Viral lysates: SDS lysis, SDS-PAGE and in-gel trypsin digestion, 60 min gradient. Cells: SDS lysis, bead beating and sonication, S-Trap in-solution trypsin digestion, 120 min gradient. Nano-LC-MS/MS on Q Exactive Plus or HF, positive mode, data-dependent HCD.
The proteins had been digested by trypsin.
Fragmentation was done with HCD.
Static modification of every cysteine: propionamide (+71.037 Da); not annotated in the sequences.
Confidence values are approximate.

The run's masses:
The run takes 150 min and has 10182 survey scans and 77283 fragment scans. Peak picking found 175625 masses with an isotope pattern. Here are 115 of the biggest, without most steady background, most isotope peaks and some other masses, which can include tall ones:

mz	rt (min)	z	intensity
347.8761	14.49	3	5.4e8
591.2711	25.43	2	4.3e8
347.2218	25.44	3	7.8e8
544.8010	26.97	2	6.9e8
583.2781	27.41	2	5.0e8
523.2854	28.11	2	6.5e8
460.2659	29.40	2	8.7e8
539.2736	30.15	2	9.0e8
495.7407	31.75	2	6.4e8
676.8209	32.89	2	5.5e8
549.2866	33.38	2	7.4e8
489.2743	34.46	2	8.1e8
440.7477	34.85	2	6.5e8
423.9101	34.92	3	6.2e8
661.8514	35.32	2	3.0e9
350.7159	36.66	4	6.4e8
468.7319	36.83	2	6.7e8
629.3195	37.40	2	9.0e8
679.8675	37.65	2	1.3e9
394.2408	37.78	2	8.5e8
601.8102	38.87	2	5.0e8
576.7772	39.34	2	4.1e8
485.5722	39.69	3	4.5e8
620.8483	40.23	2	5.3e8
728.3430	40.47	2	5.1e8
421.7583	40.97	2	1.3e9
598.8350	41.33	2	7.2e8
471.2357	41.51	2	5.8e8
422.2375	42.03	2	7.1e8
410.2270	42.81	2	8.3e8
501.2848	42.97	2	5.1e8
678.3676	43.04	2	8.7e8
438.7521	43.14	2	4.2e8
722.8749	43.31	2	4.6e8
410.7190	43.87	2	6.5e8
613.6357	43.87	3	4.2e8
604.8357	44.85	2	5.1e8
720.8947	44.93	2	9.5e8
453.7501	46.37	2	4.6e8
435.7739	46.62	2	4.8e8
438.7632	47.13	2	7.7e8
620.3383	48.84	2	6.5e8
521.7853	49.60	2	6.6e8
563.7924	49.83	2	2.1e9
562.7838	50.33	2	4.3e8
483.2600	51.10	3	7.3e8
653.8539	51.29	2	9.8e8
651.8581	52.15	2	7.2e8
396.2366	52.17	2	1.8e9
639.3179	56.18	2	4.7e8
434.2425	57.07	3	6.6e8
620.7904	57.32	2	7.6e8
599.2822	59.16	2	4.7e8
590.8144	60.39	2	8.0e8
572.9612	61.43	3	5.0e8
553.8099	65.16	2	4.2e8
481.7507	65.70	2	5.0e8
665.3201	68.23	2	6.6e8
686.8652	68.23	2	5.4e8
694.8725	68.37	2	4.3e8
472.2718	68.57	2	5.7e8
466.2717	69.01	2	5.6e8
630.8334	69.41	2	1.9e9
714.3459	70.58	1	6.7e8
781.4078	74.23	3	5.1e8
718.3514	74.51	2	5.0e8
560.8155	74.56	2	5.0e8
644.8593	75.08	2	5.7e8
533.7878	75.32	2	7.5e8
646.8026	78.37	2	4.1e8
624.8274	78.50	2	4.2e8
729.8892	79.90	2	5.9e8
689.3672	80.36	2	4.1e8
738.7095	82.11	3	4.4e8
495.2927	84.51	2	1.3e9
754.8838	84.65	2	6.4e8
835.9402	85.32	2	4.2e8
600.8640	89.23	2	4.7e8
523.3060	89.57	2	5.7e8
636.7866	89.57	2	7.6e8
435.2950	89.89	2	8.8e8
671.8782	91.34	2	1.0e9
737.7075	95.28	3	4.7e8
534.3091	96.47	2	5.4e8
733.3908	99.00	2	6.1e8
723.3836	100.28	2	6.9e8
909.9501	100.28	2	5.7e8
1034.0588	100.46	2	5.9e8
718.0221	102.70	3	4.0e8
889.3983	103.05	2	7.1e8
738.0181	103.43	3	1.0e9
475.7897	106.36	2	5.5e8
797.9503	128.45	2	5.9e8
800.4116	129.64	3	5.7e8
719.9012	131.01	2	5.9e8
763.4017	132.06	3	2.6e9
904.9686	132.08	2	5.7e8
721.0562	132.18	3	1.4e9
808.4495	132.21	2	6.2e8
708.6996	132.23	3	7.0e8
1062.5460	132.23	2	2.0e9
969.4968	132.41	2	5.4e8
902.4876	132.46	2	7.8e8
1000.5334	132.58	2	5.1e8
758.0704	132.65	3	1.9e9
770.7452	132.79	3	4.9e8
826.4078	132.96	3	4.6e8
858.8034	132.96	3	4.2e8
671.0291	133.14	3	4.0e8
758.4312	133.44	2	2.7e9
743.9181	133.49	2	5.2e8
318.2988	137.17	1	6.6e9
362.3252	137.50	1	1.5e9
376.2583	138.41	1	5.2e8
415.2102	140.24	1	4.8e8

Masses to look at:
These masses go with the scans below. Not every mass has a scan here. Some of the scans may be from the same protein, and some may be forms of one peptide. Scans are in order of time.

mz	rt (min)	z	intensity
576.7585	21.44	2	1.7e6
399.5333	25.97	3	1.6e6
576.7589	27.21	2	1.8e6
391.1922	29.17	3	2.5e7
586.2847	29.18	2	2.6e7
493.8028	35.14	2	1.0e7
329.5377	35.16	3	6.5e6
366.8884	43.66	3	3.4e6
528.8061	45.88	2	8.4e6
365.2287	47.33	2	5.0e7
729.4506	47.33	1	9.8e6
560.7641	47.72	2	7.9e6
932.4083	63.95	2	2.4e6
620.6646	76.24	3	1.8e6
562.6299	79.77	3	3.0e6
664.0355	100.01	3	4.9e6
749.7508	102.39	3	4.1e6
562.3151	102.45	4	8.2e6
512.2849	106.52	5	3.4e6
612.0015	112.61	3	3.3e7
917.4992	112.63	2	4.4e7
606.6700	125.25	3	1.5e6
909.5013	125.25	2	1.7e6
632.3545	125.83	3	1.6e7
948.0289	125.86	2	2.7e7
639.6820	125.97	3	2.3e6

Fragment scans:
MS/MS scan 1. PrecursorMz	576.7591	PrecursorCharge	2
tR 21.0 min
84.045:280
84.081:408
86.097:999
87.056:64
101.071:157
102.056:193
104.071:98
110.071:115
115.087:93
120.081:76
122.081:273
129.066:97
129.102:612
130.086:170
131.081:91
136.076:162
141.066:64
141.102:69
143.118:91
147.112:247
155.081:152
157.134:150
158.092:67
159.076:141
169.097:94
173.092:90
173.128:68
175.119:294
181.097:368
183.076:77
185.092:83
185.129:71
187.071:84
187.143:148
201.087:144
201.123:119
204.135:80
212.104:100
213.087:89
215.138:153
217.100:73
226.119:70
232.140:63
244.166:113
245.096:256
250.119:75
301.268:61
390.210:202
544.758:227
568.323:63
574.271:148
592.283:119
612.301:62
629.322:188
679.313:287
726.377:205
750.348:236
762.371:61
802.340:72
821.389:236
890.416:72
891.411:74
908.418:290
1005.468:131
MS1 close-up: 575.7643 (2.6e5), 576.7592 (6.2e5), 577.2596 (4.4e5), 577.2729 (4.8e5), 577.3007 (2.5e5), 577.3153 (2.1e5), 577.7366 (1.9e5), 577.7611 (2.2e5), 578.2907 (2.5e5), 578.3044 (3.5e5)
Candidate peptides:
  M[+15.9949]PSAASW[+15.9949]GTGR | highly likely, 90%
From: Large ribosomal subunit protein uL4 C-terminal domain-containing protein (PANT1444_LOCUS7470, A0A7S0EDW9, Phaeocystis antarctica)
Ion assignments:
m/z 158.092: y1-NH3
m/z 175.119: y1
m/z 181.097: b2-CH4SO
m/z 217.100: a2
m/z 232.140: y2
m/z 245.096: b2
m/z 390.210: y4
m/z 544.758: p-CH4SO++
m/z 574.271: y5-H2O
m/z 592.283: y5
m/z 679.313: y6
m/z 750.348: y7
m/z 821.389: y8
m/z 890.416: y9-H2O
m/z 891.411: y9-NH3
m/z 908.418: y9
m/z 1005.468: y10

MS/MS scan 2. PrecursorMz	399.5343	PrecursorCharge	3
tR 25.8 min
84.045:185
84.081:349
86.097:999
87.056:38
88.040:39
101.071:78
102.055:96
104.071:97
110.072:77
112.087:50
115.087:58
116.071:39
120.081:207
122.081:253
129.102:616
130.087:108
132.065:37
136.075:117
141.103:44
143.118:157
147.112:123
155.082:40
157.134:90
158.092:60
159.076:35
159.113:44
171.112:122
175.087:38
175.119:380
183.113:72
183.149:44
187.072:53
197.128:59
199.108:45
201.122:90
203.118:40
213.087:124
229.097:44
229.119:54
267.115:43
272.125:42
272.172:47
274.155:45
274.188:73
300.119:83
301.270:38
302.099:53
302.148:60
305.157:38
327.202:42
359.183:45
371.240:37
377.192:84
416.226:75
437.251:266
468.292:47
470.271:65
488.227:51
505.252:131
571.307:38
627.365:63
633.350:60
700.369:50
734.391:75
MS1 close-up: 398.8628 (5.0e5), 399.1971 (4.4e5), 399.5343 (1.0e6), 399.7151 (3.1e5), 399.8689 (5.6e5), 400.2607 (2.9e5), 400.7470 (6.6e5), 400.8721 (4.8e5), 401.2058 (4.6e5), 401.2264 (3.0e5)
Candidate peptides:
  MFSPTKQW[+15.9949]R | highly likely, 90%
From: Large ribosomal subunit protein uL4 C-terminal domain-containing protein (PANT1444_LOCUS7470, A0A7S0EDW9, Phaeocystis antarctica)
Ion assignments:
m/z 84.045: immonium Q-NH3
m/z 84.081: immonium K-NH3
m/z 101.071: immonium Q
m/z 112.087: immonium R-NH3
m/z 120.081: immonium F
m/z 158.092: y1-NH3
m/z 175.119: y1
m/z 359.183: y5-NH3++
m/z 377.192: y2
m/z 416.226: y6++
m/z 488.227: y3-NH3
m/z 505.252: y3
m/z 633.350: y4
m/z 734.391: y5

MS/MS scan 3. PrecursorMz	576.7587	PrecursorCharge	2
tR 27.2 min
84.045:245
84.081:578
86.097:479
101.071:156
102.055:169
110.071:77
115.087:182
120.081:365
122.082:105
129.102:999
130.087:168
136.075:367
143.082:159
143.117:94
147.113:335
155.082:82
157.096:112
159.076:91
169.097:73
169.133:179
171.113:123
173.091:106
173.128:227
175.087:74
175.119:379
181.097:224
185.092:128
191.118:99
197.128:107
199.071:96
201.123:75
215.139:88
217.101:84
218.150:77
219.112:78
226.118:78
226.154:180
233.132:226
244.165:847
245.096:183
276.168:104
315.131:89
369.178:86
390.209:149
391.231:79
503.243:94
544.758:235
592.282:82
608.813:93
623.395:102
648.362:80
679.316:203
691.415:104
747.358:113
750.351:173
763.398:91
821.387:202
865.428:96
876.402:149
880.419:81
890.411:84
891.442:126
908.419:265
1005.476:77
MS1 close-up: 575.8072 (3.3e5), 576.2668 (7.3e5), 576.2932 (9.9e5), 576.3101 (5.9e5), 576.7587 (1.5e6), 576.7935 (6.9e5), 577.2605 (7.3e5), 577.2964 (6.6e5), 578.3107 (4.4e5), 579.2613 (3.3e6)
The same precursor as scan 1, but 6 min later. The peaks in common include scan 1's y1, y4, y5, y6, y7, y8, y9 and y10.
Candidate peptides:
  M[+15.9949]PSAASW[+15.9949]GTGR | highly likely, 90%
From: Large ribosomal subunit protein uL4 C-terminal domain-containing protein (PANT1444_LOCUS7470, A0A7S0EDW9, Phaeocystis antarctica)
Ion assignments:
m/z 175.119: y1
m/z 181.097: b2-CH4SO
m/z 217.101: a2
m/z 245.096: b2
m/z 390.209: y4
m/z 503.243: y10++
m/z 544.758: p-CH4SO++
m/z 592.282: y5
m/z 679.316: y6
m/z 750.351: y7
m/z 821.387: y8
m/z 890.411: y9-H2O
m/z 908.419: y9
m/z 1005.476: y10

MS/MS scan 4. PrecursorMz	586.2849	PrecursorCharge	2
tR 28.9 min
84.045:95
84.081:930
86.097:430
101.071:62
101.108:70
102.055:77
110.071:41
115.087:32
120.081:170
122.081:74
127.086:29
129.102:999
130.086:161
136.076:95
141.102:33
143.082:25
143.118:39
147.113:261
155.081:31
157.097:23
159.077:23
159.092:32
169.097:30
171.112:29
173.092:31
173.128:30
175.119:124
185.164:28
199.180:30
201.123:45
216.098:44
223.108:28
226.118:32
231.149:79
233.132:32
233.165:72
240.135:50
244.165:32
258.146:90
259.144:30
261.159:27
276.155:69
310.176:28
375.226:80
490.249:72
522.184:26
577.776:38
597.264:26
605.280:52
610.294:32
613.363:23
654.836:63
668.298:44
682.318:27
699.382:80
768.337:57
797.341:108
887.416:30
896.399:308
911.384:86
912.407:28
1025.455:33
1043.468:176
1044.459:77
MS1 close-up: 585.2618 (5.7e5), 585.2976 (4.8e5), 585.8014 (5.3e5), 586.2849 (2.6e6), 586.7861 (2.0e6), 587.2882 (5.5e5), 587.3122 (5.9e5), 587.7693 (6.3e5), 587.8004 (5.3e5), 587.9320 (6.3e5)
Candidate peptides:
  KFGAYDDVEK | almost certain, 99%
From: Large ribosomal subunit protein uL4 C-terminal domain-containing protein (PANT1444_LOCUS7470, A0A7S0EDW9, Phaeocystis antarctica)
Ion assignments:
m/z 84.045: immonium E-H2O
m/z 84.081: immonium K-NH3
m/z 101.108: a1
m/z 102.055: immonium E
m/z 120.081: immonium F
m/z 129.102: y1-H2O
m/z 130.086: y1-NH3
m/z 136.076: immonium Y
m/z 147.113: y1
m/z 258.146: y2-H2O
m/z 259.144: b2-NH3
m/z 276.155: y2
m/z 375.226: y3
m/z 490.249: y4
m/z 577.776: p-NH3++
m/z 605.280: y5
m/z 682.318: b6
m/z 768.337: y6
m/z 797.341: b7
m/z 1025.455: b9
m/z 1043.468: y9

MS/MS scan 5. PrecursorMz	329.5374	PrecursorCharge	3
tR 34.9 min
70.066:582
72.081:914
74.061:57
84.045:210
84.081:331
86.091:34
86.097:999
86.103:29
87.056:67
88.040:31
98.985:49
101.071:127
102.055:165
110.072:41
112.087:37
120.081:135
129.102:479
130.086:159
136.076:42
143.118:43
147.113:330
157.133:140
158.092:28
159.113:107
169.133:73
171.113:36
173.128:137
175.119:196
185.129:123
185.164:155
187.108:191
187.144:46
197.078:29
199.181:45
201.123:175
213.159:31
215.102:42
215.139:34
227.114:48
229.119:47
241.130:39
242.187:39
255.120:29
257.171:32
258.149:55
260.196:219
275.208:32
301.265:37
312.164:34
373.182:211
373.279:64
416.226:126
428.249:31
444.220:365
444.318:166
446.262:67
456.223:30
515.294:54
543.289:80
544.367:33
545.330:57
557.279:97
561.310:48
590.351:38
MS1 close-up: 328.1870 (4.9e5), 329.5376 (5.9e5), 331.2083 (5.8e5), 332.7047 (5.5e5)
Candidate peptides:
  TRDAVALLK | almost certain, 99%
From: Large ribosomal subunit protein uL4 C-terminal domain-containing protein (PANT1444_LOCUS7470, A0A7S0EDW9, Phaeocystis antarctica)
Ion assignments:
m/z 72.081: immonium V
m/z 74.061: y1++
m/z 84.081: immonium K-NH3
m/z 86.097: immonium L/I
m/z 88.040: immonium D
m/z 112.087: immonium R-NH3
m/z 129.102: y1-H2O
m/z 130.086: y1-NH3
m/z 143.118: internal-AV-CO
m/z 147.113: y1
m/z 157.133: internal-AL-CO
m/z 171.113: internal-AV
m/z 185.129: internal-AL
m/z 187.144: y3++
m/z 241.130: b2-NH3
m/z 242.187: y2-H2O
m/z 260.196: y2
m/z 373.182: b3
m/z 373.279: y3
m/z 416.226: a4
m/z 444.220: b4
m/z 444.318: y4
m/z 515.294: a5
m/z 543.289: b5

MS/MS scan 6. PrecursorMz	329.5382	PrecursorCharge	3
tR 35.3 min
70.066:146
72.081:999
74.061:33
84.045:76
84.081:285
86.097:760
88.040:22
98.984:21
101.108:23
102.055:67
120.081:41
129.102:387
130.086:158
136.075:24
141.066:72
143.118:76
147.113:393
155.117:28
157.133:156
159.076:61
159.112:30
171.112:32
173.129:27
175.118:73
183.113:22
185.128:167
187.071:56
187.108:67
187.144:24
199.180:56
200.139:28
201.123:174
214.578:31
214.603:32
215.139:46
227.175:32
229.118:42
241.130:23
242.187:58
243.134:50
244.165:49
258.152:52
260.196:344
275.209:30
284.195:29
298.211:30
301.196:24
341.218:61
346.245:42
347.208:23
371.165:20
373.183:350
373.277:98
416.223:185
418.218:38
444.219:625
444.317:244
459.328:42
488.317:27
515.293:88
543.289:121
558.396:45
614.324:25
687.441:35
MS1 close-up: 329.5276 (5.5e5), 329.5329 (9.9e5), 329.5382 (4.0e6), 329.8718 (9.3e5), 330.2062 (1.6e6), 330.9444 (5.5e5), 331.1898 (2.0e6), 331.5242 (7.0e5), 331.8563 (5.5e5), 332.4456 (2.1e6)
The same precursor as scan 5 and at about the same time. The peaks in common include that scan's b4, b5, y1, y1++, y2, y3, y3++ and y4.
Candidate peptides:
  TRDAVALLK | almost certain, 99%
From: Large ribosomal subunit protein uL4 C-terminal domain-containing protein (PANT1444_LOCUS7470, A0A7S0EDW9, Phaeocystis antarctica)
Ion assignments:
m/z 72.081: immonium V
m/z 74.061: y1++
m/z 84.081: immonium K-NH3
m/z 86.097: immonium L/I
m/z 88.040: immonium D
m/z 101.108: immonium K
m/z 129.102: y1-H2O
m/z 130.086: y1-NH3
m/z 143.118: internal-AV-CO
m/z 147.113: y1
m/z 157.133: internal-AL-CO
m/z 159.076: internal-DA-CO
m/z 171.112: internal-AV
m/z 185.128: internal-AL
m/z 187.071: internal-DA
m/z 187.144: y3++
m/z 199.180: internal-LL-CO
m/z 227.175: internal-LL
m/z 241.130: b2-NH3
m/z 242.187: y2-H2O
m/z 258.152: b2
m/z 260.196: y2
m/z 284.195: internal-VAL
m/z 298.211: internal-ALL
m/z 373.183: b3
m/z 373.277: y3
m/z 416.223: a4
m/z 444.219: b4
m/z 444.317: y4
m/z 515.293: a5
m/z 543.289: b5
m/z 614.324: b6

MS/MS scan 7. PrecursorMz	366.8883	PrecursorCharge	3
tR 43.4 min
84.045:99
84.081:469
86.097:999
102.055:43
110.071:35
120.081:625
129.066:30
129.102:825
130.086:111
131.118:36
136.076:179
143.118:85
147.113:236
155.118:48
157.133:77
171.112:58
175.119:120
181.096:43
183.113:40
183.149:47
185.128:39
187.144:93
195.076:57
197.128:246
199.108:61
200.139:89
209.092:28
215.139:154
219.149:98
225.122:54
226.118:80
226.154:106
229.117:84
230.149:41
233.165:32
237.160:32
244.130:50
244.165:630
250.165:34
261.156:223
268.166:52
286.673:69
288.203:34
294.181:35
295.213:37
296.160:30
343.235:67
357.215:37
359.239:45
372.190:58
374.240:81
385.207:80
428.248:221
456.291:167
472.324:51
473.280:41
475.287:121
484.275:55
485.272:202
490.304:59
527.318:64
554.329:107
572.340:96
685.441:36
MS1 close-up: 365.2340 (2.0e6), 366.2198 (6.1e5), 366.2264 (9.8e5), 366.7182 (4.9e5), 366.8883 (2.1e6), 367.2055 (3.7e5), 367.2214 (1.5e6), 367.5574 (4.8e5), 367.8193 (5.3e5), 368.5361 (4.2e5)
Candidate peptides:
  AKLDVPTINK | highly likely, 90%
From: Uncharacterized protein (PANT1444_LOCUS9452, A0A7S0EMQ5, Phaeocystis antarctica)
Ion assignments:
m/z 84.081: immonium K-NH3
m/z 86.097: immonium L/I
m/z 129.102: y1-H2O
m/z 130.086: y1-NH3
m/z 147.113: y1
m/z 183.113: b2-NH3
m/z 200.139: b2
m/z 244.130: y2-NH3
m/z 261.156: y2
m/z 286.673: y5++
m/z 295.213: b3-H2O
m/z 357.215: y3-NH3
m/z 374.240: y3
m/z 385.207: y7-NH3++
m/z 428.248: b4
m/z 475.287: y4
m/z 527.318: b5
m/z 554.329: y5-H2O
m/z 572.340: y5

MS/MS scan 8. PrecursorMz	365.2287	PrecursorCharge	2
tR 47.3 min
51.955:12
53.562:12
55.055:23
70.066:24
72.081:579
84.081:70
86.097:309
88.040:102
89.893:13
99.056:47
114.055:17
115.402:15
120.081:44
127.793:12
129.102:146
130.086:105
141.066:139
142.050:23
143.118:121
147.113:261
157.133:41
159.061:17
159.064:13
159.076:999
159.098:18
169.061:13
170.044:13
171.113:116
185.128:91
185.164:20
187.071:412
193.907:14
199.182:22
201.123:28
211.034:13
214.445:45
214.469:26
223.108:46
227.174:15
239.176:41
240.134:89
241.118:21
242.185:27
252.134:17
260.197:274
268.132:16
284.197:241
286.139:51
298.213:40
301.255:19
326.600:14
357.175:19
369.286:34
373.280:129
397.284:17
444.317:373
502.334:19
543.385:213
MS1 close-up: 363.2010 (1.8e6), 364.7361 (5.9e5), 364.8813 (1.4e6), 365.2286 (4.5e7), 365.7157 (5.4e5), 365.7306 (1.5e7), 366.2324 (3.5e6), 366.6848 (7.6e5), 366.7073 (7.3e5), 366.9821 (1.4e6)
Against scan 5, this peptide measures about 257.15 Da lighter. The peaks in common include that scan's y1, y2, y3 and y4. Moved by the same mass: that scan's b4 to 187.071 (b2 here), b5 to 286.139 (b3 here).
Candidate peptides:
  DAVALLK | almost certain, 99%
From: Large ribosomal subunit protein uL4 C-terminal domain-containing protein (PANT1444_LOCUS7470, A0A7S0EDW9, Phaeocystis antarctica)
Ion assignments:
m/z 72.081: immonium V
m/z 84.081: immonium K-NH3
m/z 86.097: immonium L/I
m/z 88.040: a1
m/z 129.102: y1-H2O
m/z 130.086: y1-NH3
m/z 143.118: internal-AV-CO
m/z 147.113: y1
m/z 157.133: internal-AL-CO
m/z 159.076: a2
m/z 169.061: b2-H2O
m/z 171.113: internal-AV
m/z 185.128: internal-AL
m/z 187.071: b2
m/z 199.182: internal-LL-CO
m/z 227.174: internal-LL
m/z 242.185: y2-H2O
m/z 260.197: y2
m/z 268.132: b3-H2O
m/z 284.197: internal-VAL
m/z 286.139: b3
m/z 298.213: internal-ALL
m/z 357.175: b4
m/z 373.280: y3
m/z 444.317: y4
m/z 543.385: y5

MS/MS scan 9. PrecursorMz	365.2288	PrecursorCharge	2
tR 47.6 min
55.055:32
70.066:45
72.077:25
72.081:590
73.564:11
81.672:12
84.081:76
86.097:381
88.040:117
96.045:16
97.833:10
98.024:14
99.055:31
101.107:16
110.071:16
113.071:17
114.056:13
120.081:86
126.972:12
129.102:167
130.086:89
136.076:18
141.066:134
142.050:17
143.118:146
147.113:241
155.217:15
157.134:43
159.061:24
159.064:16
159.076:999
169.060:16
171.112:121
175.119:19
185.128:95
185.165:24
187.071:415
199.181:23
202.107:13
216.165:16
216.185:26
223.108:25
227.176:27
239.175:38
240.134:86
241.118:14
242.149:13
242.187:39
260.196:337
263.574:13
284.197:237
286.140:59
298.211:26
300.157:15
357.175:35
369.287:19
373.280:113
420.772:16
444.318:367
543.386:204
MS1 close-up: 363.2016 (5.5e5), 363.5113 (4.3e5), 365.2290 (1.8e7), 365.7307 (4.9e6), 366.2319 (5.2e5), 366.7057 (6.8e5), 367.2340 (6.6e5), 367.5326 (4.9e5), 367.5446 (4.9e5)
The same precursor as scan 8 and at about the same time. Shared peaks include that scan's b2, b3, b4, y1, y2, y3, y4 and y5.
Candidate peptides:
  DAVALLK | almost certain, 99%
From: Large ribosomal subunit protein uL4 C-terminal domain-containing protein (PANT1444_LOCUS7470, A0A7S0EDW9, Phaeocystis antarctica)
Ion assignments:
m/z 72.081: immonium V
m/z 84.081: immonium K-NH3
m/z 86.097: immonium L/I
m/z 88.040: a1
m/z 101.107: immonium K
m/z 129.102: y1-H2O
m/z 130.086: y1-NH3
m/z 143.118: internal-AV-CO
m/z 147.113: y1
m/z 157.134: internal-AL-CO
m/z 159.076: a2
m/z 169.060: b2-H2O
m/z 171.112: internal-AV
m/z 185.128: internal-AL
m/z 187.071: b2
m/z 199.181: internal-LL-CO
m/z 227.176: internal-LL
m/z 242.149: internal-AVA
m/z 242.187: y2-H2O
m/z 260.196: y2
m/z 284.197: internal-VAL
m/z 286.140: b3
m/z 298.211: internal-ALL
m/z 357.175: b4
m/z 373.280: y3
m/z 444.318: y4
m/z 543.386: y5

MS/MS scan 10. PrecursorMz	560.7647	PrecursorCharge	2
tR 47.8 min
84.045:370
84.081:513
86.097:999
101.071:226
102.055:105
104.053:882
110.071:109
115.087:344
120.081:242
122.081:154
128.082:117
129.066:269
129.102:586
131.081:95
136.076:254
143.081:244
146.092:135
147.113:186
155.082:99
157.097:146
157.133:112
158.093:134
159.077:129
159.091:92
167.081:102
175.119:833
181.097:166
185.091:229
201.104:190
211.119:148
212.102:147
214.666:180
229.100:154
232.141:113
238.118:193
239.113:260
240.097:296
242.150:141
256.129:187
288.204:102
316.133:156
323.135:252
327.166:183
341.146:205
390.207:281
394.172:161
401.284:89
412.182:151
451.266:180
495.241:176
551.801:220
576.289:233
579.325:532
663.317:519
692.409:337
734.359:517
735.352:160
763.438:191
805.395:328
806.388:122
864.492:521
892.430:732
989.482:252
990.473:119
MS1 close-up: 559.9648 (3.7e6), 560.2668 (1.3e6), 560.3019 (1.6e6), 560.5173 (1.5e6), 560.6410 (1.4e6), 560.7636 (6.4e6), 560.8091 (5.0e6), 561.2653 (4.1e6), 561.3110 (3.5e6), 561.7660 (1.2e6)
Against scan 1, this peptide measures about 31.99 Da lighter. Recurring here: scan 1's y1, y2 and y4.
Candidate peptides:
  MPSAASWGTGR | almost certain, 99%
From: Large ribosomal subunit protein uL4 C-terminal domain-containing protein (PANT1444_LOCUS7470, A0A7S0EDW9, Phaeocystis antarctica)
Ion assignments:
m/z 104.053: immonium M
m/z 158.093: y1-NH3
m/z 159.091: immonium W
m/z 175.119: y1
m/z 201.104: a2
m/z 229.100: b2
m/z 232.141: y2
m/z 238.118: internal-PSA-H2O
m/z 256.129: internal-PSA
m/z 316.133: b3
m/z 327.166: internal-PSAA
m/z 390.207: y4
m/z 495.241: y10++
m/z 576.289: y5
m/z 663.317: y6
m/z 734.359: y7
m/z 805.395: y8
m/z 892.430: y9
m/z 989.482: y10

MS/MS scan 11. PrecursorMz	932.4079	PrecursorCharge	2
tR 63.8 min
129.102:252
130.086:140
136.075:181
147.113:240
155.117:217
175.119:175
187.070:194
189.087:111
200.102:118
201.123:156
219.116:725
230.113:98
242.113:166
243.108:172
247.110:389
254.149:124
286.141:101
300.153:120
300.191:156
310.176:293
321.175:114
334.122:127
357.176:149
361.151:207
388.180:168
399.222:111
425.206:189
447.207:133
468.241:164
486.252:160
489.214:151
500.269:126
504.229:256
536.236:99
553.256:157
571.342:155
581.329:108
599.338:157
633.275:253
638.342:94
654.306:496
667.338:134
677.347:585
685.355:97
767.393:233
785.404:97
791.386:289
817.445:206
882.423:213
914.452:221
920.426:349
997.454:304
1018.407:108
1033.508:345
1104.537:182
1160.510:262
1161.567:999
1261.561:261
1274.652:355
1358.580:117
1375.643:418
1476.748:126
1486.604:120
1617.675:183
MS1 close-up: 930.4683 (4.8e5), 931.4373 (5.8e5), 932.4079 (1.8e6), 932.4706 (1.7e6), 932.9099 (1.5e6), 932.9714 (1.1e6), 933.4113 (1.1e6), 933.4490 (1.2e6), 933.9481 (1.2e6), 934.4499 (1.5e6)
Candidate peptides:
  M[+15.9949]VNQNTYDDITQDYK | almost certain, 99%
From: Uncharacterized protein (PANT1444_LOCUS12278, A0A7S0ET90, Phaeocystis antarctica)
Ion assignments:
m/z 129.102: y1-H2O
m/z 130.086: y1-NH3
m/z 136.075: immonium Y
m/z 147.113: y1
m/z 219.116: a2
m/z 247.110: b2
m/z 310.176: y2
m/z 361.151: b3
m/z 425.206: y3
m/z 489.214: b4
m/z 536.236: y4-NH3
m/z 553.256: y4
m/z 654.306: y5
m/z 767.393: y6
m/z 882.423: y7
m/z 997.454: y8
m/z 1160.510: y9
m/z 1261.561: y10
m/z 1358.580: y11-NH3
m/z 1486.604: y12-NH3
m/z 1617.675: y13

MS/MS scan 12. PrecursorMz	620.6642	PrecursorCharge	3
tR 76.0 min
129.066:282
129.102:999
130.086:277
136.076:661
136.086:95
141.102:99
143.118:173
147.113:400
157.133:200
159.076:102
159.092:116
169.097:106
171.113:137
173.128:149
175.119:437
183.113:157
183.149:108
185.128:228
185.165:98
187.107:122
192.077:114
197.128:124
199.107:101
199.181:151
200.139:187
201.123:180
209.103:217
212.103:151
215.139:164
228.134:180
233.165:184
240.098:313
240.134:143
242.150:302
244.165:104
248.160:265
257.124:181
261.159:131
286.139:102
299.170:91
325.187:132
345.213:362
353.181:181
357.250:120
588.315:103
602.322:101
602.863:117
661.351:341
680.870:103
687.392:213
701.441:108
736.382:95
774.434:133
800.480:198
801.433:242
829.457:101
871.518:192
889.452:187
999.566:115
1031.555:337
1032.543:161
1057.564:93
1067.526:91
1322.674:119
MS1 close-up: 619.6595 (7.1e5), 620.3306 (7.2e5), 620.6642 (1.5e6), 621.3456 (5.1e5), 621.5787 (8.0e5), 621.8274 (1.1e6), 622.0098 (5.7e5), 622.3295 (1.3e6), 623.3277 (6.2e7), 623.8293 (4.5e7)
Candidate peptides:
  EQLQLTEKDLGNEITK picked at isotope +1 | highly likely, 90%
From: Uncharacterized protein (PANT1444_LOCUS12278, A0A7S0ET90, Phaeocystis antarctica)
Ion assignments:
m/z 129.102: y1-H2O
m/z 130.086: y1-NH3
m/z 147.113: y1
m/z 240.098: b2-H2O
m/z 248.160: y2
m/z 286.139: internal-DLG
m/z 353.181: b3-H2O
m/z 661.351: y6
m/z 680.870: y12++
m/z 736.382: y13-NH3++
m/z 774.434: y7
m/z 801.433: y14++
m/z 889.452: y8
m/z 1067.526: b9-H2O

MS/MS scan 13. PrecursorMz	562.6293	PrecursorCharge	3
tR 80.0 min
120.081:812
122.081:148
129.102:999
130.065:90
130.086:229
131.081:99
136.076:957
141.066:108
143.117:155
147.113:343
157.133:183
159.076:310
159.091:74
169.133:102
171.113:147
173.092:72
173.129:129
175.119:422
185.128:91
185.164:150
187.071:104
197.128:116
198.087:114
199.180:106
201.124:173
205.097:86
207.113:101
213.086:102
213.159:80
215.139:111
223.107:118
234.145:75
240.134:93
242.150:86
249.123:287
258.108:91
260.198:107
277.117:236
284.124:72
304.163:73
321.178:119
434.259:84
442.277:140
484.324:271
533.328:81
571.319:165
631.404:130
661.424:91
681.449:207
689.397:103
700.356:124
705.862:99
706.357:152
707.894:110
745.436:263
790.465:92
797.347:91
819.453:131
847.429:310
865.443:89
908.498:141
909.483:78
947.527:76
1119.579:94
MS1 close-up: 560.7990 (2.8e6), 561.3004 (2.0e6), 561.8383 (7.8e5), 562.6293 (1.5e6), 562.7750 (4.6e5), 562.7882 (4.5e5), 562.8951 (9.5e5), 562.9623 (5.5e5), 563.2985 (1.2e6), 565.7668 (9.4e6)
Compared with scan 4, this peptide measures about 514.31 Da heavier. The peaks in common include scan 4's b7 and y1. Moved by the same mass: scan 4's y2 to 790.465 (y7 here), y5 to 1119.579 (y10 here).
Candidate peptides:
  KFGAYDDVEKVISSK | almost certain, 99%
From: Large ribosomal subunit protein uL4 C-terminal domain-containing protein (PANT1444_LOCUS7470, A0A7S0EDW9, Phaeocystis antarctica)
Ion assignments:
m/z 120.081: immonium F
m/z 129.102: y1-H2O
m/z 130.086: y1-NH3
m/z 136.076: immonium Y
m/z 147.113: y1
m/z 234.145: y2
m/z 321.178: y3
m/z 434.259: y4
m/z 533.328: y5
m/z 661.424: y6
m/z 705.862: y13++
m/z 706.357: y13++ isotope
m/z 790.465: y7
m/z 797.347: b7
m/z 1119.579: y10

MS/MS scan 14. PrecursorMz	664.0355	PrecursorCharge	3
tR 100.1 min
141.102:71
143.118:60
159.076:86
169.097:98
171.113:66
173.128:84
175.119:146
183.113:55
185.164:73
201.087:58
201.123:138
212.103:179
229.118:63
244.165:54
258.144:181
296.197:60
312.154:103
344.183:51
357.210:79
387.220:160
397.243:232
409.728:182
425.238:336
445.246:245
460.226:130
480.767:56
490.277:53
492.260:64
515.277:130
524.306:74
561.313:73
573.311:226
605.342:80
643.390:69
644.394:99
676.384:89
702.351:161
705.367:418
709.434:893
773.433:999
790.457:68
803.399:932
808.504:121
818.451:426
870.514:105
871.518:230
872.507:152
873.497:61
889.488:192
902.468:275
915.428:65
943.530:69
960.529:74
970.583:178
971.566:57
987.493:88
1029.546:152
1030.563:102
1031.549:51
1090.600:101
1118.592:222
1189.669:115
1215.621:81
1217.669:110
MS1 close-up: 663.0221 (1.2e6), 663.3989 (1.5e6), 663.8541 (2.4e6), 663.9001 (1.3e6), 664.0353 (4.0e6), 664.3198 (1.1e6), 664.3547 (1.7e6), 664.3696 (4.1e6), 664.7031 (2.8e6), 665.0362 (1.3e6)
Candidate peptides:
  RYAVASGLAASAVPALVM[+15.9949]AR | almost certain, 99%
From: Large ribosomal subunit protein uL4 C-terminal domain-containing protein (PANT1444_LOCUS7470, A0A7S0EDW9, Phaeocystis antarctica)
Ion assignments:
m/z 141.102: internal-PA-CO
m/z 143.118: internal-AV-CO
m/z 159.076: internal-AS
m/z 169.097: internal-PA
m/z 171.113: internal-AV
m/z 175.119: y1
m/z 258.144: internal-VAS
m/z 344.183: b7-H2O++
m/z 387.220: y7++
m/z 409.728: b8++
m/z 445.246: b9++
m/z 480.767: b10++
m/z 490.277: b4
m/z 492.260: y4
m/z 515.277: b11-H2O++
m/z 561.313: b5
m/z 605.342: y5
m/z 676.384: y6
m/z 705.367: b7
m/z 709.434: y7-CH4SO
m/z 773.433: y7
m/z 790.457: b17-H2O++
m/z 808.504: y8-CH4SO
m/z 818.451: b8
m/z 872.507: y8
m/z 889.488: b9
m/z 943.530: y9
m/z 960.529: b10
m/z 1029.546: b11-H2O
m/z 1030.563: y10
m/z 1090.600: a12
m/z 1118.592: b12
m/z 1189.669: a13
m/z 1217.669: b13

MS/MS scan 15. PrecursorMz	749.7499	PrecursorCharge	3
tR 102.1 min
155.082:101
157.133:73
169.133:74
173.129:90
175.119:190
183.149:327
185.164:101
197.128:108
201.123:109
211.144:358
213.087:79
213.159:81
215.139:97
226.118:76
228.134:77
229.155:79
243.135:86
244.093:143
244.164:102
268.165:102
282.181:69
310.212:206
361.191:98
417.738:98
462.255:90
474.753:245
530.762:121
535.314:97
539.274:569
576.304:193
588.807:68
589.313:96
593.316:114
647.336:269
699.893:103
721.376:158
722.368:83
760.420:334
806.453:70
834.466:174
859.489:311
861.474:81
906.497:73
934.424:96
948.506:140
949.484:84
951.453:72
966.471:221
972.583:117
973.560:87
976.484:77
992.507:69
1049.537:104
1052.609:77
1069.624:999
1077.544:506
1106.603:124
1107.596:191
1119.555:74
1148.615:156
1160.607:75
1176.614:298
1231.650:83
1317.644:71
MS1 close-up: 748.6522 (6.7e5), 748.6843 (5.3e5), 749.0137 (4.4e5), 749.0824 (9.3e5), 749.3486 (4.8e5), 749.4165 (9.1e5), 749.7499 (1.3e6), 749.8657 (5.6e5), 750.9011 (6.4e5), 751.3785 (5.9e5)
Candidate peptides:
  GHRIEQLNEVPLVLANSVEK picked at isotope +2 | almost certain, 99%
From: Large ribosomal subunit protein uL4 C-terminal domain-containing protein (PANT1444_LOCUS7470, A0A7S0EDW9, Phaeocystis antarctica)
Ion assignments:
m/z 169.133: internal-VP-CO
m/z 183.149: internal-PL-CO
m/z 185.164: internal-LV-CO
m/z 197.128: internal-VP
m/z 211.144: internal-PL
m/z 213.159: internal-LV
m/z 215.139: internal-IE-CO
m/z 228.134: internal-LN
m/z 243.135: internal-IE
m/z 244.093: internal-NE
m/z 310.212: internal-VPL
m/z 361.191: b6++
m/z 417.738: b7++
m/z 462.255: y4
m/z 474.753: b8++
m/z 530.762: b9-NH3++
m/z 535.314: y10++
m/z 539.274: b9++
m/z 576.304: y5
m/z 588.807: b10++
m/z 589.313: b10++ isotope
m/z 593.316: b5
m/z 647.336: y6
m/z 721.376: b6
m/z 760.420: y7
m/z 834.466: b7
m/z 859.489: y8
m/z 948.506: b8
m/z 972.583: y9
m/z 1052.609: y10-NH3
m/z 1069.624: y10
m/z 1077.544: b9
m/z 1148.615: a10
m/z 1176.614: b10

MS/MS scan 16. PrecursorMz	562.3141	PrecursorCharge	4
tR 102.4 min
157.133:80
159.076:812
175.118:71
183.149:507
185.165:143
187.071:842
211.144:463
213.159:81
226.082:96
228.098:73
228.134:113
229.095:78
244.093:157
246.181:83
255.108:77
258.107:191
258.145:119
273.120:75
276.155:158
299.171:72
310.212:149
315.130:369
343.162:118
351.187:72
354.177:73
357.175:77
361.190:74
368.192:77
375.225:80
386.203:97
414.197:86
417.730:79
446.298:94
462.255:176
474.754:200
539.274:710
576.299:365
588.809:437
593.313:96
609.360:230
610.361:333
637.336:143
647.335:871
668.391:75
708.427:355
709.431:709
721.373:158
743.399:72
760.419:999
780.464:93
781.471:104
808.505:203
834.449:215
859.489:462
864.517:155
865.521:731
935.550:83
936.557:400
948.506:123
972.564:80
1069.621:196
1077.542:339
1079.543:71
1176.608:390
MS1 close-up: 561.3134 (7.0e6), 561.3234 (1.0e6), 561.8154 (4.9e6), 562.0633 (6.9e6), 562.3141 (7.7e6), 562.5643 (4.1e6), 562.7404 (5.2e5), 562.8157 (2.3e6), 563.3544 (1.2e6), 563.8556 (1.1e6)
Candidate peptides:
  GHRIEQLNEVPLVLANSVEK picked at isotope +1 | almost certain, 99%
From: Large ribosomal subunit protein uL4 C-terminal domain-containing protein (PANT1444_LOCUS7470, A0A7S0EDW9, Phaeocystis antarctica)
Ion assignments:
m/z 183.149: internal-PL-CO
m/z 185.165: internal-LV-CO
m/z 211.144: internal-PL
m/z 213.159: internal-LV
m/z 226.082: internal-NE-H2O
m/z 228.134: internal-LN
m/z 244.093: internal-NE
m/z 255.108: internal-ANS-H2O
m/z 258.107: internal-EQ
m/z 258.145: y2-H2O
m/z 273.120: internal-ANS
m/z 276.155: y2
m/z 299.171: internal-LAN
m/z 310.212: internal-VPL
m/z 343.162: internal-NEV
m/z 351.187: b3
m/z 357.175: internal-LNE
m/z 361.190: b6++
m/z 375.225: y3
m/z 386.203: internal-LANS
m/z 417.730: b7++
m/z 462.255: y4
m/z 474.754: b8++
m/z 539.274: b9++
m/z 576.299: y5
m/z 588.809: b10++
m/z 593.313: b5
m/z 637.336: b11++
m/z 647.335: y6
m/z 721.373: b6
m/z 760.419: y7
m/z 834.449: b7
m/z 859.489: y8
m/z 948.506: b8
m/z 972.564: y9
m/z 1069.621: y10
m/z 1077.542: b9
m/z 1176.608: b10

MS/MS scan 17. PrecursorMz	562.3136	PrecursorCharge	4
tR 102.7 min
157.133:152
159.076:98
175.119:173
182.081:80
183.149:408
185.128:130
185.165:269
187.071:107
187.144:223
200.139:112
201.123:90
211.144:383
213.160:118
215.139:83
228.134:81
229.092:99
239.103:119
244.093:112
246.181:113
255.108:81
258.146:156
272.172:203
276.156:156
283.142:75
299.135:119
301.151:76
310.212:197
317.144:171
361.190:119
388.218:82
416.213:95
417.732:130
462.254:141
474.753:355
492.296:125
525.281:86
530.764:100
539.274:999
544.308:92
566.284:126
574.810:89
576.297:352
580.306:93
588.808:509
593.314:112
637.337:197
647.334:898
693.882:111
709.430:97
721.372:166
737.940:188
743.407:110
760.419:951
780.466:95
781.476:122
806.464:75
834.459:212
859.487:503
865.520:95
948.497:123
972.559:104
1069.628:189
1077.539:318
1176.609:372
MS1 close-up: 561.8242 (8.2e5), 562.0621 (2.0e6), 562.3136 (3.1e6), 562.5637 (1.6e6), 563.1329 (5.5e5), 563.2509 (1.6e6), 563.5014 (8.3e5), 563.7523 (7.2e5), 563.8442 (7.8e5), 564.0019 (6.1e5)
Candidate peptides:
  GHRIEQLNEVPLVLANSVEK picked at isotope +1 | almost certain, 99%
From: Large ribosomal subunit protein uL4 C-terminal domain-containing protein (PANT1444_LOCUS7470, A0A7S0EDW9, Phaeocystis antarctica)
Ion assignments:
m/z 157.133: internal-LA-CO
m/z 183.149: internal-PL-CO
m/z 185.128: internal-LA
m/z 185.165: internal-LV-CO
m/z 200.139: internal-LN-CO
m/z 211.144: internal-PL
m/z 213.160: internal-LV
m/z 228.134: internal-LN
m/z 244.093: internal-NE
m/z 258.146: y2-H2O
m/z 276.156: y2
m/z 283.142: internal-NSV-H2O
m/z 301.151: internal-NSV
m/z 310.212: internal-VPL
m/z 361.190: b6++
m/z 417.732: b7++
m/z 462.254: y4
m/z 474.753: b8++
m/z 530.764: b9-NH3++
m/z 539.274: b9++
m/z 576.297: y5
m/z 588.808: b10++
m/z 593.314: b5
m/z 637.337: b11++
m/z 647.334: y6
m/z 693.882: b12++
m/z 721.372: b6
m/z 743.407: b13++
m/z 760.419: y7
m/z 806.464: a7
m/z 834.459: b7
m/z 859.487: y8
m/z 948.497: b8
m/z 1069.628: y10
m/z 1077.539: b9
m/z 1176.609: b10

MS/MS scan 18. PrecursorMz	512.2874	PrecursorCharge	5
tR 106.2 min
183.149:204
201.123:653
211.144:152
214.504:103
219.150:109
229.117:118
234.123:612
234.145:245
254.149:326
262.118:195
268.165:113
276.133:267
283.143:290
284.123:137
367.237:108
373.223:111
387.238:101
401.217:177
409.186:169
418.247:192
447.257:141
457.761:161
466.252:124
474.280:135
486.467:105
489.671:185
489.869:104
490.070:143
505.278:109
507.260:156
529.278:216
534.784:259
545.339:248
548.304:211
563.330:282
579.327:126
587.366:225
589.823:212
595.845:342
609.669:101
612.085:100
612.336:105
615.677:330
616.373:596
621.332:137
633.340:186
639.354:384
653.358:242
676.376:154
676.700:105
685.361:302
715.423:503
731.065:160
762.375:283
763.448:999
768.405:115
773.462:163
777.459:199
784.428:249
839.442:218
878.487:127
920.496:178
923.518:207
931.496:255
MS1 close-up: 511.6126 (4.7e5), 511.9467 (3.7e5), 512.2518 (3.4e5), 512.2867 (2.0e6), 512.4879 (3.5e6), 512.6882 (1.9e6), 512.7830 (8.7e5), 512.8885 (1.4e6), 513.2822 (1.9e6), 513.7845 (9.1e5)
Candidate peptides:
  LPGVFQAPIRPDVVHFVHTNVSK | almost certain, 99%
From: Large ribosomal subunit protein uL4 C-terminal domain-containing protein (PANT1444_LOCUS7470, A0A7S0EDW9, Phaeocystis antarctica)
Ion assignments:
m/z 183.149: a2
m/z 211.144: b2
m/z 234.145: y2
m/z 254.149: internal-PGV
m/z 268.165: b3
m/z 367.237: b4
m/z 401.217: internal-PGVF
m/z 447.257: y4
m/z 466.252: y8++
m/z 489.671: y22^5
m/z 489.869: y22^5 isotope
m/z 490.070: y22^5 2nd isotope
m/z 529.278: internal-PGVFQ
m/z 534.784: y9++
m/z 548.304: y5
m/z 579.327: internal-PIRPD
m/z 615.677: y16+++
m/z 639.354: y17+++
m/z 685.361: y6
m/z 731.065: y19+++
m/z 784.428: y7
m/z 878.487: b16-H2O++
m/z 931.496: y8

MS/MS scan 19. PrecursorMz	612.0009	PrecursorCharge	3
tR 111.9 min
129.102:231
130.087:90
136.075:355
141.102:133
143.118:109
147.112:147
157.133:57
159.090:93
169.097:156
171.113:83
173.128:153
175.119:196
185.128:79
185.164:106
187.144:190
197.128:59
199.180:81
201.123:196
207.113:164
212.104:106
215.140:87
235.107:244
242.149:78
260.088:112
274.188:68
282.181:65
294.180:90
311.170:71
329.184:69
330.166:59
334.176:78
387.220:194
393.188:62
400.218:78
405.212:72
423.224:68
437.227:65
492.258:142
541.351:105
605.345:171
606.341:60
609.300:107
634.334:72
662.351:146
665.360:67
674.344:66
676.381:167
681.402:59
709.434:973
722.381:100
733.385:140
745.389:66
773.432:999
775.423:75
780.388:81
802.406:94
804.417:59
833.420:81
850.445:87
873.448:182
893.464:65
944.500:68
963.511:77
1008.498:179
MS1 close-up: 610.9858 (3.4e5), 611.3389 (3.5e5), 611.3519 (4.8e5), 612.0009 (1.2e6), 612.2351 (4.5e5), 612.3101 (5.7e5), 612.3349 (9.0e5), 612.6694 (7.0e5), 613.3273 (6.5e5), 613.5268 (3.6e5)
Compared with scan 14, the neutral mass is about 156.10 Da lighter. Recurring here: that scan's y1, y4, y5, y6, y7 and y7++. Moved by the same mass: scan 14's b4 to 334.176 (b3 here), b5 to 405.212 (b4 here), b8 to 662.351 (b7 here), b9 to 733.385 (b8 here), b10 to 804.417 (b9 here).
Candidate peptides:
  YAVASGLAASAVPALVM[+15.9949]AR | almost certain, 99%
From: Large ribosomal subunit protein uL4 C-terminal domain-containing protein (PANT1444_LOCUS7470, A0A7S0EDW9, Phaeocystis antarctica)
Ion assignments:
m/z 136.075: immonium Y
m/z 175.119: y1
m/z 207.113: a2
m/z 235.107: b2
m/z 242.149: internal-AVA
m/z 282.181: internal-PAL
m/z 334.176: b3
m/z 387.220: y7++
m/z 393.188: y3
m/z 405.212: b4
m/z 492.258: y4
m/z 605.345: y5
m/z 662.351: b7
m/z 676.381: y6
m/z 709.434: y7-CH4SO
m/z 733.385: b8
m/z 773.432: y7
m/z 804.417: b9
m/z 873.448: b10-H2O

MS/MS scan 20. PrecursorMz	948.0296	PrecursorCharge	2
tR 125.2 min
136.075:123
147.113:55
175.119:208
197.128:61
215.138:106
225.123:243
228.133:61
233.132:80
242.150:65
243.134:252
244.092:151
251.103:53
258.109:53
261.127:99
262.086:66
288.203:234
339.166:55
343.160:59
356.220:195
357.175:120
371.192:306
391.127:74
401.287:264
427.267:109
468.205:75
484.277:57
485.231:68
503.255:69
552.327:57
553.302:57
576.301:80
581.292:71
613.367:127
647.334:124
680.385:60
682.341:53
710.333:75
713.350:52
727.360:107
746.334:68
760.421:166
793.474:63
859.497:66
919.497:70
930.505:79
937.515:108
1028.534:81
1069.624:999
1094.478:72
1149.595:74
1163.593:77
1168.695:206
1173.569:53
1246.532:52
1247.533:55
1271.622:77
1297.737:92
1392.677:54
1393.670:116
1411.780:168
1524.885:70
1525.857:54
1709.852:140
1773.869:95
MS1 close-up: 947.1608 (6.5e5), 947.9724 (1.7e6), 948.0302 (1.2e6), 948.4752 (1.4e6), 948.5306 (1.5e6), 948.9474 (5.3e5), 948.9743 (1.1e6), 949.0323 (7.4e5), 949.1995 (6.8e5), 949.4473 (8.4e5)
Candidate peptides:
  IEQLNEVPLVLANSVEK | almost certain, 99%
From: Large ribosomal subunit protein uL4 C-terminal domain-containing protein (PANT1444_LOCUS7470, A0A7S0EDW9, Phaeocystis antarctica)
Ion assignments:
m/z 147.113: y1
m/z 197.128: internal-VP
m/z 215.138: a2
m/z 225.123: b2-H2O
m/z 228.133: internal-LN
m/z 242.150: internal-QL
m/z 243.134: b2
m/z 244.092: internal-NE
m/z 258.109: internal-EQ
m/z 339.166: internal-LNE-H2O
m/z 343.160: internal-NEV
m/z 357.175: internal-LNE
m/z 371.192: b3
m/z 484.277: b4
m/z 576.301: y5
m/z 581.292: b5-NH3
m/z 647.334: y6
m/z 710.333: b6-NH3
m/z 727.360: b6
m/z 760.421: y7
m/z 859.497: y8
m/z 1069.624: y10
m/z 1168.695: y11
m/z 1297.737: y12
m/z 1411.780: y13

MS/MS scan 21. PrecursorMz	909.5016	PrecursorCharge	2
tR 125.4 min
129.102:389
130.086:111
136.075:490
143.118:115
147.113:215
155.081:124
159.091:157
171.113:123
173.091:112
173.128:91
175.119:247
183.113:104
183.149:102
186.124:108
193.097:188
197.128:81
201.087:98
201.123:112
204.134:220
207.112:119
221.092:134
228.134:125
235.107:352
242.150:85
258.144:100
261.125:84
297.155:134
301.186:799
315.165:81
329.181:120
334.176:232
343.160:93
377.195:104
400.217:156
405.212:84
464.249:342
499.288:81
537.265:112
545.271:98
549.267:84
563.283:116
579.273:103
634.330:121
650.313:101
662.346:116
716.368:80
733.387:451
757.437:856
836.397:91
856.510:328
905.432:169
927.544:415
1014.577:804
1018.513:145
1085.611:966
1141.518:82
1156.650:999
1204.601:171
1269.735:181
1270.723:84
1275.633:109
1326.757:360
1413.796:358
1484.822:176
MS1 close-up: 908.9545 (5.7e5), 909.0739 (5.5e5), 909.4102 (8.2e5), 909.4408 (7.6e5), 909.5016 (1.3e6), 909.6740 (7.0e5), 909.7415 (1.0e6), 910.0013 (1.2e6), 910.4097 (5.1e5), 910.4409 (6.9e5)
Compared with scan 19, this peptide measures about 15.99 Da lighter. Shared peaks include that scan's b2, b3, b4, b7, b8 and y1. Shifted by that mass: scan 19's y3 to 377.195, y7 to 757.437.
Candidate peptides:
  YAVASGLAASAVPALVMAR | almost certain, 99%
From: Large ribosomal subunit protein uL4 C-terminal domain-containing protein (PANT1444_LOCUS7470, A0A7S0EDW9, Phaeocystis antarctica)
Ion assignments:
m/z 136.075: immonium Y
m/z 143.118: internal-AV-CO
m/z 171.113: internal-AV
m/z 175.119: y1
m/z 197.128: internal-VP
m/z 207.112: a2
m/z 235.107: b2
m/z 242.150: internal-AVA
m/z 258.144: internal-VAS
m/z 315.165: internal-VASG
m/z 329.181: internal-AVAS
m/z 334.176: b3
m/z 377.195: y3
m/z 405.212: b4
m/z 549.267: b6
m/z 662.346: b7
m/z 733.387: b8
m/z 757.437: y7
m/z 856.510: y8
m/z 927.544: y9
m/z 1014.577: y10
m/z 1085.611: y11
m/z 1156.650: y12
m/z 1269.735: y13
m/z 1326.757: y14
m/z 1413.796: y15
m/z 1484.822: y16

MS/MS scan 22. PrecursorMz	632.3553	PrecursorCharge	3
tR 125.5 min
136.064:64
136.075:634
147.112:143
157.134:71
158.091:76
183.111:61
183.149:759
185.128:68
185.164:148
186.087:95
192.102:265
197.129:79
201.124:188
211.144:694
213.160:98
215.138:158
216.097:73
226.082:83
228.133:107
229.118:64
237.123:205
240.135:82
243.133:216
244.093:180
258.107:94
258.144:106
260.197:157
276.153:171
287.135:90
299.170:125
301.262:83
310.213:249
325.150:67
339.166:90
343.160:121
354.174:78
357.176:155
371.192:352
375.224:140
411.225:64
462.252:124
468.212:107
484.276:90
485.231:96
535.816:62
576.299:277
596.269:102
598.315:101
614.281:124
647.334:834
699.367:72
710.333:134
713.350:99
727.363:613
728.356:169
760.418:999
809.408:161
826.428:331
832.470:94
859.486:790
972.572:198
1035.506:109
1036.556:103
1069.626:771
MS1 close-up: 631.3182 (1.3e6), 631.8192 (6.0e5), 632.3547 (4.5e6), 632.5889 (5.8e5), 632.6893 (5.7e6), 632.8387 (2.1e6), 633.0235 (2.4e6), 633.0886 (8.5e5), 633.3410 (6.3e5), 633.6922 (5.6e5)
Same neutral mass as scan 20, at another charge and at about the same time. Recurring here: that scan's b4, b6, y1, y5, y6, y7, y8 and y10.
Candidate peptides:
  IEQLNEVPLVLANSVEK | almost certain, 99%
From: Large ribosomal subunit protein uL4 C-terminal domain-containing protein (PANT1444_LOCUS7470, A0A7S0EDW9, Phaeocystis antarctica)
Ion assignments:
m/z 147.112: y1
m/z 157.134: internal-LA-CO
m/z 158.091: internal-AN-CO
m/z 183.149: internal-PL-CO
m/z 185.128: internal-LA
m/z 185.164: internal-LV-CO
m/z 186.087: internal-AN
m/z 197.129: internal-VP
m/z 201.124: internal-EV-CO
m/z 211.144: internal-PL
m/z 213.160: internal-LV
m/z 215.138: a2
m/z 216.097: internal-NE-CO
m/z 226.082: internal-NE-H2O
m/z 228.133: internal-LN
m/z 229.118: internal-EV
m/z 243.133: b2
m/z 244.093: internal-NE
m/z 258.107: internal-EQ
m/z 258.144: y2-H2O
m/z 276.153: y2
m/z 299.170: internal-LAN
m/z 310.213: internal-VPL
m/z 325.150: internal-NEV-H2O
m/z 339.166: internal-LNE-H2O
m/z 343.160: internal-NEV
m/z 357.176: internal-LNE
m/z 371.192: b3
m/z 375.224: y3
m/z 462.252: y4
m/z 484.276: b4
m/z 485.231: internal-EQLN
m/z 576.299: y5
m/z 598.315: b5
m/z 647.334: y6
m/z 699.367: a6
m/z 710.333: b6-NH3
m/z 727.363: b6
m/z 760.418: y7
m/z 809.408: b7-NH3
m/z 826.428: b7
m/z 859.486: y8
m/z 972.572: y9
m/z 1036.556: b9
m/z 1069.626: y10

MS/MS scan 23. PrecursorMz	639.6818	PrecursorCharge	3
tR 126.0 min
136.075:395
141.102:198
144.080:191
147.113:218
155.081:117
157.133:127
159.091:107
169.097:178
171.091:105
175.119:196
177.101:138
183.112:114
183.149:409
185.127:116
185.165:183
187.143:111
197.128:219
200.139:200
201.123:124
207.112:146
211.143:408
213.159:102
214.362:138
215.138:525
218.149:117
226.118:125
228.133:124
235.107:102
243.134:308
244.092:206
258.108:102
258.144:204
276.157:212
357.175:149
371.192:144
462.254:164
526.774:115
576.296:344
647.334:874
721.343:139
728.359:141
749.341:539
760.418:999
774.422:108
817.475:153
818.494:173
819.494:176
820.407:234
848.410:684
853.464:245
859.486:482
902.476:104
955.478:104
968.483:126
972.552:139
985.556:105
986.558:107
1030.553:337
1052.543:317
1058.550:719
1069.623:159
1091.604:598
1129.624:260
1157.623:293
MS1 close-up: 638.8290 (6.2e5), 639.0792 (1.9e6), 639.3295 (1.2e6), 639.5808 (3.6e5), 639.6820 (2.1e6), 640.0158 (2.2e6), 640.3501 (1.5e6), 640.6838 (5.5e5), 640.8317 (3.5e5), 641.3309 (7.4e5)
Against scan 20, this peptide measures about 21.98 Da heavier. Recurring here: scan 20's b2, b3, y1, y5, y6, y7, y8 and y10. Shifted by that mass: scan 20's b6 to 749.341.
Candidate peptides:
  IEQLNEVPLVLANSVEK, carrying a sodium ion in place of a proton (+21.982 Da) at an undetermined site | highly likely, 90%
From: Large ribosomal subunit protein uL4 C-terminal domain-containing protein (PANT1444_LOCUS7470, A0A7S0EDW9, Phaeocystis antarctica)
Ion assignments:
m/z 147.113: y1
m/z 157.133: internal-LA-CO
m/z 183.149: internal-PL-CO
m/z 185.127: internal-LA
m/z 185.165: internal-LV-CO
m/z 197.128: internal-VP
m/z 200.139: internal-LN-CO
m/z 211.143: internal-PL
m/z 213.159: internal-LV
m/z 215.138: a2
m/z 228.133: internal-LN
m/z 243.134: b2
m/z 258.108: internal-EQ
m/z 258.144: y2-H2O
m/z 276.157: y2
m/z 371.192: b3
m/z 462.254: y4
m/z 576.296: y5
m/z 647.334: y6
m/z 721.343: a6
m/z 749.341: b6
m/z 760.418: y7
m/z 848.410: b7
m/z 859.486: y8
m/z 902.476: y16++
m/z 1030.553: a9
m/z 1058.550: b9
m/z 1069.623: y10
m/z 1129.624: a10
m/z 1157.623: b10

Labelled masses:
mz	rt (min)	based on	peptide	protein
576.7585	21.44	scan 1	M[+15.9949]PSAASW[+15.9949]GTGR	Large ribosomal subunit protein uL4 C-terminal domain-containing protein (A0A7S0EDW9)
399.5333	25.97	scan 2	MFSPTKQW[+15.9949]R	Large ribosomal subunit protein uL4 C-terminal domain-containing protein (A0A7S0EDW9)
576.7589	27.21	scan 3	M[+15.9949]PSAASW[+15.9949]GTGR	Large ribosomal subunit protein uL4 C-terminal domain-containing protein (A0A7S0EDW9)
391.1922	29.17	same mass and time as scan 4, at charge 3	KFGAYDDVEK	Large ribosomal subunit protein uL4 C-terminal domain-containing protein (A0A7S0EDW9)
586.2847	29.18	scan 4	KFGAYDDVEK	Large ribosomal subunit protein uL4 C-terminal domain-containing protein (A0A7S0EDW9)
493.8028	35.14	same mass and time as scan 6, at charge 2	TRDAVALLK	Large ribosomal subunit protein uL4 C-terminal domain-containing protein (A0A7S0EDW9)
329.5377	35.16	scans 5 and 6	TRDAVALLK	Large ribosomal subunit protein uL4 C-terminal domain-containing protein (A0A7S0EDW9)
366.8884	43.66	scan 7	AKLDVPTINK	Uncharacterized protein (A0A7S0EMQ5)
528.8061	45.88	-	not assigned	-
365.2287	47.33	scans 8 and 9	DAVALLK	Large ribosomal subunit protein uL4 C-terminal domain-containing protein (A0A7S0EDW9)
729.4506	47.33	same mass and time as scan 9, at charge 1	DAVALLK	Large ribosomal subunit protein uL4 C-terminal domain-containing protein (A0A7S0EDW9)
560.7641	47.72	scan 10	MPSAASWGTGR	Large ribosomal subunit protein uL4 C-terminal domain-containing protein (A0A7S0EDW9)
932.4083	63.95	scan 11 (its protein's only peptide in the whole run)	M[+15.9949]VNQNTYDDITQDYK	Uncharacterized protein (A0A7S0ET90) (rests on one peptide)
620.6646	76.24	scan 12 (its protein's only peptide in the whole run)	EQLQLTEKDLGNEITK picked at isotope +1	Uncharacterized protein (A0A7S0ET90) (rests on one peptide)
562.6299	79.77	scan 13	KFGAYDDVEKVISSK	Large ribosomal subunit protein uL4 C-terminal domain-containing protein (A0A7S0EDW9)
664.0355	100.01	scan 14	RYAVASGLAASAVPALVM[+15.9949]AR	Large ribosomal subunit protein uL4 C-terminal domain-containing protein (A0A7S0EDW9)
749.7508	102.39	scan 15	GHRIEQLNEVPLVLANSVEK picked at isotope +2	Large ribosomal subunit protein uL4 C-terminal domain-containing protein (A0A7S0EDW9)
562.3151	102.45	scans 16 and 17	GHRIEQLNEVPLVLANSVEK picked at isotope +1	Large ribosomal subunit protein uL4 C-terminal domain-containing protein (A0A7S0EDW9)
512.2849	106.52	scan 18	LPGVFQAPIRPDVVHFVHTNVSK	Large ribosomal subunit protein uL4 C-terminal domain-containing protein (A0A7S0EDW9)
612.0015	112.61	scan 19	YAVASGLAASAVPALVM[+15.9949]AR	Large ribosomal subunit protein uL4 C-terminal domain-containing protein (A0A7S0EDW9)
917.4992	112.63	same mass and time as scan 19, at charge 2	YAVASGLAASAVPALVM[+15.9949]AR	Large ribosomal subunit protein uL4 C-terminal domain-containing protein (A0A7S0EDW9)
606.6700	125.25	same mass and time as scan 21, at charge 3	YAVASGLAASAVPALVMAR	Large ribosomal subunit protein uL4 C-terminal domain-containing protein (A0A7S0EDW9)
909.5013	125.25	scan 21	YAVASGLAASAVPALVMAR	Large ribosomal subunit protein uL4 C-terminal domain-containing protein (A0A7S0EDW9)
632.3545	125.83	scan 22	IEQLNEVPLVLANSVEK	Large ribosomal subunit protein uL4 C-terminal domain-containing protein (A0A7S0EDW9)
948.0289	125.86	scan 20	IEQLNEVPLVLANSVEK	Large ribosomal subunit protein uL4 C-terminal domain-containing protein (A0A7S0EDW9)
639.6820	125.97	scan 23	IEQLNEVPLVLANSVEK with a sodium ion in place of a proton (+21.982 Da) (unlocalised)	Large ribosomal subunit protein uL4 C-terminal domain-containing protein (A0A7S0EDW9)

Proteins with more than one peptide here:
- Scans 1, 2, 3, 4, 5, 6, 8, 9, 10, 13, 14, 15, 16, 17, 18, 19, 20, 21, 22 and 23: 11 peptides of Large ribosomal subunit protein uL4 C-terminal domain-containing protein (PANT1444_LOCUS7470, A0A7S0EDW9, Phaeocystis antarctica). These scans cover residues 22-44, 59-69, 99-107, 119-158 and 162-185 of its 387 residues.
- Scans 11 and 12: 2 peptides of Uncharacterized protein (PANT1444_LOCUS12278, A0A7S0ET90, Phaeocystis antarctica). These scans cover residues 39-54 and 238-252 of its 312 residues.